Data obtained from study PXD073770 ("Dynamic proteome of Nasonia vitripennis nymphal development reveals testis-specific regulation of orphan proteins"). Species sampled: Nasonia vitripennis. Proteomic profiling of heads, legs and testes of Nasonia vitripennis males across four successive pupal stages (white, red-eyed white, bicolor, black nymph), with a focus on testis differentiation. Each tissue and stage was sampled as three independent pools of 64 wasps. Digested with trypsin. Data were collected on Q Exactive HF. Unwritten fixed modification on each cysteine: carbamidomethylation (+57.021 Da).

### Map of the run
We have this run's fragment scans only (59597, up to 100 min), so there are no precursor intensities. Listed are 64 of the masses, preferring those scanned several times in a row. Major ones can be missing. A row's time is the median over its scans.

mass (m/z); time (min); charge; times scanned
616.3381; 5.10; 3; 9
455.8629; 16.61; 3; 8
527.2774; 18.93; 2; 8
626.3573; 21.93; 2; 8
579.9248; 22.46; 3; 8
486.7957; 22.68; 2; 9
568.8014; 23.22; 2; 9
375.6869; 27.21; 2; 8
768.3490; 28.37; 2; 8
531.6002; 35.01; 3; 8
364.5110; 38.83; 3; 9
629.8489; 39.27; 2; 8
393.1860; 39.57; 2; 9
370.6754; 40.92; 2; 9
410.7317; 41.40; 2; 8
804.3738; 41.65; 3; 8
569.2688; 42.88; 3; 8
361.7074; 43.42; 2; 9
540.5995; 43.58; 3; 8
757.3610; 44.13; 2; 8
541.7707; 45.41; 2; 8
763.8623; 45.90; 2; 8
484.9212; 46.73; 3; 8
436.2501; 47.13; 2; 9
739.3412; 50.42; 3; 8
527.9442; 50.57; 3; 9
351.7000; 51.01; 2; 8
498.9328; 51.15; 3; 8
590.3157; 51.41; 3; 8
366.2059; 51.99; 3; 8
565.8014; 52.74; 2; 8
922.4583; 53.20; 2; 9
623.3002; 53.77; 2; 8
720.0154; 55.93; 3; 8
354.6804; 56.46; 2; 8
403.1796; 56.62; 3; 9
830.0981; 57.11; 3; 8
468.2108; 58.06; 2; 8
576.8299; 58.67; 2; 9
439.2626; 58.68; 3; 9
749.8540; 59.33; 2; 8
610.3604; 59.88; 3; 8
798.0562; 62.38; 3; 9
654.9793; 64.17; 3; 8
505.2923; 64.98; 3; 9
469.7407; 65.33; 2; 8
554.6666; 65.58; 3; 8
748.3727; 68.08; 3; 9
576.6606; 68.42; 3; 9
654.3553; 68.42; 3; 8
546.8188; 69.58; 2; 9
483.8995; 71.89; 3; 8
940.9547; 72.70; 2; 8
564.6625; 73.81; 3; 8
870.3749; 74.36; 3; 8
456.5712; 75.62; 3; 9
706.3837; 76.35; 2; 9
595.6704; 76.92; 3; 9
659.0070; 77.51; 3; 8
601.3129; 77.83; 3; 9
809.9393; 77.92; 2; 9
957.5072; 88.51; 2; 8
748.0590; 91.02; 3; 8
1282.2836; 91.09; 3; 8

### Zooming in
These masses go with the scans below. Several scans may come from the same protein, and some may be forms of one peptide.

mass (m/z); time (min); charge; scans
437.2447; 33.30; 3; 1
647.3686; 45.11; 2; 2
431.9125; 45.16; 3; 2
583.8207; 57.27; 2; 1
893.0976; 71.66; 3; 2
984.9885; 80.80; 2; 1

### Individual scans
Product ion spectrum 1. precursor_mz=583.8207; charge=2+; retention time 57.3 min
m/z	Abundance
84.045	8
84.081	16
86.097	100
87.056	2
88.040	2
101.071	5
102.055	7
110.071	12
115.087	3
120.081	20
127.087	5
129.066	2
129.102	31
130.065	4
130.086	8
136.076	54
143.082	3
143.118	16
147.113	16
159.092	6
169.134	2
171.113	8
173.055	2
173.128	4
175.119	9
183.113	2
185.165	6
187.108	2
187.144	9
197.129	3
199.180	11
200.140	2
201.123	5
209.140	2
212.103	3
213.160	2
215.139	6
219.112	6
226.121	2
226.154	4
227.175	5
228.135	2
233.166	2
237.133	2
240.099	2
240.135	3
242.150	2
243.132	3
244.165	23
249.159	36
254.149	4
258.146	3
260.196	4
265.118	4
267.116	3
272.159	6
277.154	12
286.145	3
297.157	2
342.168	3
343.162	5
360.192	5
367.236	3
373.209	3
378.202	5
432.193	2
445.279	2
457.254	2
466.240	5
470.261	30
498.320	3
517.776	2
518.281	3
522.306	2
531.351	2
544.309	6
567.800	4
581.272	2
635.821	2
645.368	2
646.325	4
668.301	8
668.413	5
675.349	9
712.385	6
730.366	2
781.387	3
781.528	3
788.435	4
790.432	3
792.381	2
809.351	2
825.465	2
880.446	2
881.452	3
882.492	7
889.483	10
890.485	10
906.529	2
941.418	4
Peptide: LYTLMSNVPK isolated at M+1
Estimated confidence: almost certain, 99%
Runners-up: none
From: Bee-milk protein (100116091, A0A7M6UFA6)
Annotated peaks: {"84.081": "immonium K-NH3", "86.097": "immonium L/I", "87.056": "immonium N", "129.102": "y1-H2O", "130.086": "y1-NH3", "136.076": "immonium Y", "147.113": "y1", "169.134": "internal VP-CO", "187.144": "internal TL-CO", "197.129": "internal VP", "215.139": "internal TL", "226.154": "y2-H2O", "244.165": "y2", "249.159": "a2", "265.118": "internal YT", "277.154": "b2", "360.192": "b3-H2O", "378.202": "b3", "432.193": "internal MSNV", "517.776": "y9-H2O^2", "518.281": "y9-H2O^2 M+1", "544.309": "y5", "675.349": "y6", "788.435": "y7", "889.483": "y8", "890.485": "y8 M+1"}

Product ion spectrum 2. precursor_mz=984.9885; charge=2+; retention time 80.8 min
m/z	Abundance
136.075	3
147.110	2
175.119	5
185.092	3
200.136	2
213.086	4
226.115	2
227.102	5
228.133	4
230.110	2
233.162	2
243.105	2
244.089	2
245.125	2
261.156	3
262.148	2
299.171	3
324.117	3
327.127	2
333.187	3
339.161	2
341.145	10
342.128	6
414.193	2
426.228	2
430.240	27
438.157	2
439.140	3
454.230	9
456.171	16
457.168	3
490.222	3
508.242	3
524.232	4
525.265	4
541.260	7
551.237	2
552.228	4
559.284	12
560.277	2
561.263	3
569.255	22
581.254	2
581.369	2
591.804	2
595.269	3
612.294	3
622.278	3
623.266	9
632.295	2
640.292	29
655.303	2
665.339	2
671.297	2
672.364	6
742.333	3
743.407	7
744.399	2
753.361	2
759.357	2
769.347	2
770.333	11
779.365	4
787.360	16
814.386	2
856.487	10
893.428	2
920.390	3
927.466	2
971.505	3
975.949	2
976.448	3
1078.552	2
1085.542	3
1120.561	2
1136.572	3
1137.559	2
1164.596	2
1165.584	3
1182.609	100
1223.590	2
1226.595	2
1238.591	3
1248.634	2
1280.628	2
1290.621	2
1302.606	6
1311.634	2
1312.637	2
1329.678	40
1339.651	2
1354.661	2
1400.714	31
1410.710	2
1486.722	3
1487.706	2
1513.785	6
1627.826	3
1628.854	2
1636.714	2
Peptide: DPENLAFPNDLAIEPASR
Estimated confidence: almost certain, 99%
Runners-up: none
From: Bee-milk protein (100116091, A0A7M6UFA6)
Annotated peaks: {"175.119": "y1", "185.092": "a2", "213.086": "b2", "227.102": "internal PE", "228.133": "internal NL", "245.125": "y2-NH3", "262.148": "y2", "299.171": "internal NLA", "324.117": "b3-H2O", "327.127": "internal PND", "333.187": "y3", "341.145": "internal PEN", "342.128": "b3", "430.240": "y4", "438.157": "b4-H2O", "439.140": "b4-NH3", "454.230": "internal PENL", "456.171": "b4", "525.265": "internal PENLA", "541.260": "a5", "551.237": "b5-H2O", "552.228": "b5-NH3", "559.284": "y5", "569.255": "b5", "591.804": "y11^2", "612.294": "a6", "622.278": "b6-H2O", "623.266": "b6-NH3", "640.292": "b6", "665.339": "y12^2", "672.364": "y6", "743.407": "y7", "769.347": "b7-H2O", "770.333": "b7-NH3", "787.360": "b7", "856.487": "y8", "927.466": "y17^2", "971.505": "y9", "1085.542": "y10", "1164.596": "y11-H2O", "1165.584": "y11-NH3", "1182.609": "y11", "1312.637": "y12-NH3", "1329.678": "y12", "1400.714": "y13", "1513.785": "y14", "1627.826": "y15"}

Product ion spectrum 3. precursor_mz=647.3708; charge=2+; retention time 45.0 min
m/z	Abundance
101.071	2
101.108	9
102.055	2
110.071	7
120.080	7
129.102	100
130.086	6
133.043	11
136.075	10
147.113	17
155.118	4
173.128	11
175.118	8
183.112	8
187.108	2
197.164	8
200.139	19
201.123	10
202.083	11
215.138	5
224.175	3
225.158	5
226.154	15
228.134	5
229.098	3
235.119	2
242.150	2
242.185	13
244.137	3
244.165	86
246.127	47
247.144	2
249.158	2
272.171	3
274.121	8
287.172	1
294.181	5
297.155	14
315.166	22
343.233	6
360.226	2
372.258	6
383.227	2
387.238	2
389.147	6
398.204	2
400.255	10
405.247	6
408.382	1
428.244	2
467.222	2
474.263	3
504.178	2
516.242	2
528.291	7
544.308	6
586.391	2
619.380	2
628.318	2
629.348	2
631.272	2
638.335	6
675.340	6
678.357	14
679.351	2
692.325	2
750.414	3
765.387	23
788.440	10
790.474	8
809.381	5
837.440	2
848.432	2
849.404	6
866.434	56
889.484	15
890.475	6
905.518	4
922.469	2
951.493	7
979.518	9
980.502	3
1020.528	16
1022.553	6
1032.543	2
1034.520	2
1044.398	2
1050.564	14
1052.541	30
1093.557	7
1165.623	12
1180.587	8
Peptide: KLYTLMSNVPK
Estimated confidence: highly likely, 90%
Runners-up: none
From: Bee-milk protein (100116091, A0A7M6UFA6)
Annotated peaks: {"101.108": "a1", "129.102": "y1-H2O", "130.086": "y1-NH3", "136.075": "immonium Y", "147.113": "y1", "224.175": "b2-H2O", "225.158": "b2-NH3", "226.154": "y2-H2O", "242.185": "b2", "244.165": "y2", "343.233": "y3", "387.238": "b3-H2O", "398.204": "internal SNVP", "405.247": "b3", "544.308": "y5", "619.380": "b5", "675.340": "y6", "750.414": "b6", "788.440": "y7", "889.484": "y8", "951.493": "b8", "1032.543": "b9-H2O", "1034.520": "y9-H2O", "1050.564": "b9", "1052.541": "y9", "1165.623": "y10"}
Further peaks fit a co-eluting peptide: ISNITSGFNNVK (2+), giving b2 201.123, b3 315.166, y4 474.263, y6 678.357, y7 765.387, y8 866.434, y9 979.518, y10 1093.557, y11 1180.587

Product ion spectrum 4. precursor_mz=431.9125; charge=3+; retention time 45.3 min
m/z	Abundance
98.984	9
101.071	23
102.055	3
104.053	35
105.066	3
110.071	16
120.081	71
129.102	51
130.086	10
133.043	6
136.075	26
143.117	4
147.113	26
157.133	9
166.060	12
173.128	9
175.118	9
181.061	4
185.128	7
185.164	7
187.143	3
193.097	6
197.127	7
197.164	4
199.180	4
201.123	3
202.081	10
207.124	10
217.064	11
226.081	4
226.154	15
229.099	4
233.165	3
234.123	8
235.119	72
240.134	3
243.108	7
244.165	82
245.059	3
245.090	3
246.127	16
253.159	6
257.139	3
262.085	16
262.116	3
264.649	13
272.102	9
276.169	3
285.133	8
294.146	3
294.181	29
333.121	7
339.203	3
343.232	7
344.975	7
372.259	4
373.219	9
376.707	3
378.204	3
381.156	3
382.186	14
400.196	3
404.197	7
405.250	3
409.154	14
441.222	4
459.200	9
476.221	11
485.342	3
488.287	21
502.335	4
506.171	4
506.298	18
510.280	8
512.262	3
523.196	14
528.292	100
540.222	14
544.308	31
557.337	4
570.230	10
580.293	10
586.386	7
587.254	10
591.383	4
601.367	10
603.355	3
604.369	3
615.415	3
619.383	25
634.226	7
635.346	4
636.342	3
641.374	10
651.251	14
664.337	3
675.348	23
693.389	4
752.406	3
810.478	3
Same neutral mass as scan 3, at another charge and at about the same time. Recurring here: that scan's b3, b5, y1, y2, y3, y5 and y6.
Peptide: KLYTLMSNVPK
Estimated confidence: almost certain, 99%
Runners-up: none
From: Bee-milk protein (100116091, A0A7M6UFA6)
Annotated peaks: {"104.053": "immonium M", "129.102": "y1-H2O", "130.086": "y1-NH3", "136.075": "immonium Y", "147.113": "y1", "226.154": "y2-H2O", "244.165": "y2", "333.121": "internal MSN", "343.232": "y3", "378.204": "internal LYT", "405.250": "b3", "488.287": "b4-H2O", "506.298": "b4", "544.308": "y5", "591.383": "a5", "601.367": "b5-H2O", "619.383": "b5", "675.348": "y6"}
Further peaks fit a co-eluting peptide: M(ox)NFNQLPHFK (3+), giving b2 262.085, y2 294.181, b3 409.154, b4 523.196, y4 528.292, y5 641.374, b5 651.251

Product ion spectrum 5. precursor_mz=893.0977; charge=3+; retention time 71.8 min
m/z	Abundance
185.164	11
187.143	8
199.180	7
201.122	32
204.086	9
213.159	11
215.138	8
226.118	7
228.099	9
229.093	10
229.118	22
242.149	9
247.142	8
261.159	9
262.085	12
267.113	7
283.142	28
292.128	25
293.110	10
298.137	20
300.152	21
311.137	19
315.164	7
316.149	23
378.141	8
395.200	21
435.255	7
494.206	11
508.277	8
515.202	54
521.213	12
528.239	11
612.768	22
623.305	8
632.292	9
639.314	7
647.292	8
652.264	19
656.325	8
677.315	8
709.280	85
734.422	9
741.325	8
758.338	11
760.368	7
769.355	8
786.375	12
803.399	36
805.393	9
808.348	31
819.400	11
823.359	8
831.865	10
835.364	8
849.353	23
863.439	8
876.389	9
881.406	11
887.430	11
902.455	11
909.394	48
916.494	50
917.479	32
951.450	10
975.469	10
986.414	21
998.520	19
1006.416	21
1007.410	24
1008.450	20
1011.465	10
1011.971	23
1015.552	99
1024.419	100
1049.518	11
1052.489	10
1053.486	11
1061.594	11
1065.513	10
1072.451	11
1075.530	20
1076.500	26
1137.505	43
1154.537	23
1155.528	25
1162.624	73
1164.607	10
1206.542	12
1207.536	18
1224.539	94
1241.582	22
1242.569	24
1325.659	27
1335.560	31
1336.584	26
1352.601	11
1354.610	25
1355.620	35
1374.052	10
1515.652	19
Peptide: LGENNKFIVFYQSLDTVGHHCQA
Estimated confidence: almost certain, 99%
Runners-up: none
From: Bee-milk protein (100116091, A0A7M6UFA6)
Annotated peaks: {"185.164": "internal IV-CO", "201.122": "internal SL", "213.159": "internal IV", "229.093": "internal NN", "229.118": "internal LD", "247.142": "internal VF", "261.159": "internal FI", "283.142": "internal FY-CO", "292.128": "internal YQ", "298.137": "internal SLD-H2O", "300.152": "b3", "311.137": "internal FY", "316.149": "internal SLD", "378.141": "y3", "395.200": "internal TVGH", "508.277": "b9^2", "515.202": "y4", "528.239": "b5", "612.768": "y11^2", "639.314": "b6-NH3", "652.264": "y5", "656.325": "b6", "709.280": "y6", "758.338": "y13^2", "786.375": "b7-NH3", "803.399": "b7", "808.348": "y7", "823.359": "y14-NH3^2", "831.865": "y14^2", "881.406": "y15^2", "887.430": "precursor-NH3^3", "909.394": "y8", "916.494": "b8", "998.520": "b9-NH3", "1006.416": "y9-H2O", "1007.410": "y9-NH3", "1011.465": "y17^2", "1011.971": "y17^2 M+1", "1015.552": "b9", "1024.419": "y9", "1075.530": "y18^2", "1137.505": "y10", "1162.624": "b10", "1206.542": "y11-H2O", "1207.536": "y11-NH3", "1224.539": "y11", "1335.560": "y12-NH3", "1352.601": "y12", "1515.652": "y13"}

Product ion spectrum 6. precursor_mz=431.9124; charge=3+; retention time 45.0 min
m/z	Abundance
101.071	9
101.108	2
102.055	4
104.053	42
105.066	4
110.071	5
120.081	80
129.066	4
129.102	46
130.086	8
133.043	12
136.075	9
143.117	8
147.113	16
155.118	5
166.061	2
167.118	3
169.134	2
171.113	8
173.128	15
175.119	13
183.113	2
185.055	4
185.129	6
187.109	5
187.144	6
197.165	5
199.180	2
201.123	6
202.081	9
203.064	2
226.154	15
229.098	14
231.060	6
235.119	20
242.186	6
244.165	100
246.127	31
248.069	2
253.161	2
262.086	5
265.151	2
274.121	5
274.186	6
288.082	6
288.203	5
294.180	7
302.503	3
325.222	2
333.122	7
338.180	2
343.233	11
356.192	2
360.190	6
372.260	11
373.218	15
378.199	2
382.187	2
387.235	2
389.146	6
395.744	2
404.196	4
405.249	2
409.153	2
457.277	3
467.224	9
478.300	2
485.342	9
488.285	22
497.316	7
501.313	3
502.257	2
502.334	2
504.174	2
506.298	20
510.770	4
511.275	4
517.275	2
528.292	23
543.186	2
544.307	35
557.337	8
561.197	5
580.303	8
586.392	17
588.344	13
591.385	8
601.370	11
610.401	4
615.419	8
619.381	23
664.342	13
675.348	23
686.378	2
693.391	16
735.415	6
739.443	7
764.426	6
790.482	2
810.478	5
Same precursor as scan 4 and at about the same time. Recurring here: that scan's b3, b4, b5, y1, y2, y3, y5 and y6.
Peptide: KLYTLMSNVPK
Estimated confidence: almost certain, 99%
Runners-up: none
From: Bee-milk protein (100116091, A0A7M6UFA6)
Annotated peaks: {"101.108": "a1", "104.053": "immonium M", "129.102": "y1-H2O", "130.086": "y1-NH3", "136.075": "immonium Y", "147.113": "y1", "226.154": "y2-H2O", "242.186": "b2", "244.165": "y2", "325.222": "y3-H2O", "333.122": "internal MSN", "338.180": "y6^2", "343.233": "y3", "360.190": "internal LYT-H2O", "378.199": "internal LYT", "387.235": "b3-H2O", "405.249": "b3", "457.277": "y4", "478.300": "a4", "488.285": "b4-H2O", "506.298": "b4", "517.275": "b9-NH3^2", "544.307": "y5", "591.385": "a5", "601.370": "b5-H2O", "619.381": "b5", "675.348": "y6"}
Further peaks fit a co-eluting peptide: CLDDGFTLKPK (3+), giving b2 274.121, y3 372.260, b3 389.146, y4 485.342, b4 504.174, b5 561.197, y5 586.392, y7 790.482

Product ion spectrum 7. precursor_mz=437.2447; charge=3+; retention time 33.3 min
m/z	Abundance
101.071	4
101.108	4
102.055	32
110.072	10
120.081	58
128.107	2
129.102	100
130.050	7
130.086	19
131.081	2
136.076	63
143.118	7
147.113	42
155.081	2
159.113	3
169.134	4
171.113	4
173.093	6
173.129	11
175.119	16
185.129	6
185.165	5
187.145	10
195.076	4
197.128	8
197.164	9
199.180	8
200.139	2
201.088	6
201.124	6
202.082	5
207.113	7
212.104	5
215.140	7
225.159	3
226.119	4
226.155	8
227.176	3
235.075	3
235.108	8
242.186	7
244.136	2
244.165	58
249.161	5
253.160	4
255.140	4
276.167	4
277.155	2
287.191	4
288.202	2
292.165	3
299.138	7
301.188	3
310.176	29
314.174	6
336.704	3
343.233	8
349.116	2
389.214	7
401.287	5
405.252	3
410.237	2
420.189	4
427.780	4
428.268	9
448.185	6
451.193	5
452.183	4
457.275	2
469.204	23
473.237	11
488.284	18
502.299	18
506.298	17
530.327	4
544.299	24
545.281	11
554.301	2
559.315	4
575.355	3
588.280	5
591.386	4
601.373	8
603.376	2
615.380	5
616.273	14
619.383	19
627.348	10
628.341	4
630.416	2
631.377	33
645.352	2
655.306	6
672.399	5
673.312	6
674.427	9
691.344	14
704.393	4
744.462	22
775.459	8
Compared with scan 3, this peptide measures about 15.99 Da heavier. Recurring here: that scan's b2, b3, b5, y1, y2 and y3.
Peptide: KLYTLM(ox)SNVPK
Estimated confidence: almost certain, 99%
Runners-up: none
From: Bee-milk protein (100116091, A0A7M6UFA6)
Annotated peaks: {"101.108": "a1", "129.102": "y1-H2O", "130.086": "y1-NH3", "136.076": "immonium Y", "147.113": "y1", "225.159": "b2-NH3", "226.155": "y2-H2O", "242.186": "b2", "244.165": "y2", "301.188": "b5-H2O^2", "343.233": "y3", "349.116": "internal M(ox)SN", "405.252": "b3", "448.185": "internal M(ox)SNV", "457.275": "y4", "488.284": "b4-H2O", "506.298": "b4", "591.386": "a5", "601.373": "b5-H2O", "619.383": "b5", "627.348": "y6-CH4SO", "691.344": "y6"}
Further peaks fit a co-eluting peptide: KLTELLR (2+), giving y1 175.119, y2 288.202, y3 401.287, y4 530.327, y5 631.377, y6 744.462

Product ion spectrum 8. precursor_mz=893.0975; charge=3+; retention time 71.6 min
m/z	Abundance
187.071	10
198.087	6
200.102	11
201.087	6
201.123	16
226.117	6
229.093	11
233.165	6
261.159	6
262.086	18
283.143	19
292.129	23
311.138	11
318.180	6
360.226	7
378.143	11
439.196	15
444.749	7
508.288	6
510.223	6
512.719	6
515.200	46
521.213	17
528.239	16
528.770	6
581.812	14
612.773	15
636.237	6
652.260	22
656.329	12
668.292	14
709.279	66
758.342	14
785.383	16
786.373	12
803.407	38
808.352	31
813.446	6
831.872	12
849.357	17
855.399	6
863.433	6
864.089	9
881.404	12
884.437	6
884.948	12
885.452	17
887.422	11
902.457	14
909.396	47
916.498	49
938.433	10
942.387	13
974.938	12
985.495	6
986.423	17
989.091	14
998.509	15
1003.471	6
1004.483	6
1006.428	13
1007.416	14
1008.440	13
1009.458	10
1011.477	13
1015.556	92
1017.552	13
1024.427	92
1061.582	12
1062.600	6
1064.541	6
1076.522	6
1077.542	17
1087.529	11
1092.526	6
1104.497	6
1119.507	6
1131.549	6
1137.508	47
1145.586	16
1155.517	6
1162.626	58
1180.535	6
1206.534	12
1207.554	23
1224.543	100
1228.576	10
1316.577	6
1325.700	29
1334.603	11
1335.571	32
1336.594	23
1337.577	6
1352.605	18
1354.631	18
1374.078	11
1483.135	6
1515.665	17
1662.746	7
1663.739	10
Same precursor as scan 5 and at about the same time. Recurring here: scan 5's y11, y11^2, y12, y13, y13^2, y14^2, y15^2 and y17^2.
Peptide: LGENNKFIVFYQSLDTVGHHCQA
Estimated confidence: almost certain, 99%
Runners-up: none
From: Bee-milk protein (100116091, A0A7M6UFA6)
Annotated peaks: {"187.071": "internal GE", "200.102": "y2-H2O", "201.087": "y2-NH3", "201.123": "internal SL", "229.093": "internal NN", "233.165": "internal FI-CO", "261.159": "internal FI", "283.143": "internal FY-CO", "292.129": "internal YQ", "311.138": "internal FY", "360.226": "internal FIV", "378.143": "y3", "439.196": "internal FYQ", "508.288": "b9^2", "510.223": "b5-H2O", "512.719": "y9^2", "515.200": "y4", "528.239": "b5", "581.812": "b10^2", "612.773": "y11^2", "652.260": "y5", "656.329": "b6", "668.292": "y12-NH3^2", "709.279": "y6", "758.342": "y13^2", "785.383": "b7-H2O", "786.373": "b7-NH3", "803.407": "b7", "808.352": "y7", "831.872": "y14^2", "855.399": "y22^3", "881.404": "y15^2", "884.948": "b15^2", "885.452": "b15^2 M+1", "887.422": "precursor-NH3^3", "909.396": "y8", "916.498": "b8", "1006.428": "y9-H2O", "1007.416": "y9-NH3", "1011.477": "y17^2", "1015.556": "b9", "1024.427": "y9", "1119.507": "y10-H2O", "1137.508": "y10", "1145.586": "b10-NH3", "1162.626": "b10", "1206.534": "y11-H2O", "1224.543": "y11", "1325.700": "b11", "1334.603": "y12-H2O", "1335.571": "y12-NH3", "1352.605": "y12", "1515.665": "y13", "1662.746": "y14", "1663.739": "y14 M+1"}

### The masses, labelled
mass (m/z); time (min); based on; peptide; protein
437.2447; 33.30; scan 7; KLYTLM(ox)SNVPK; Bee-milk protein (A0A7M6UFA6)
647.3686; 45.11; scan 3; KLYTLMSNVPK; Bee-milk protein (A0A7M6UFA6)
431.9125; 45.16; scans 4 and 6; KLYTLMSNVPK; Bee-milk protein (A0A7M6UFA6)
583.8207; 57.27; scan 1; LYTLMSNVPK isolated at M+1; Bee-milk protein (A0A7M6UFA6)
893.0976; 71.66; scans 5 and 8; LGENNKFIVFYQSLDTVGHHCQA; Bee-milk protein (A0A7M6UFA6)
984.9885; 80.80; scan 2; DPENLAFPNDLAIEPASR; Bee-milk protein (A0A7M6UFA6)

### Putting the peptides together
- Scans 1, 2, 3, 4, 5, 6, 7 and 8: 4 peptides of Bee-milk protein (100116091, A0A7M6UFA6). These scans cover residues 344-372 and 378-400 of its 400 residues.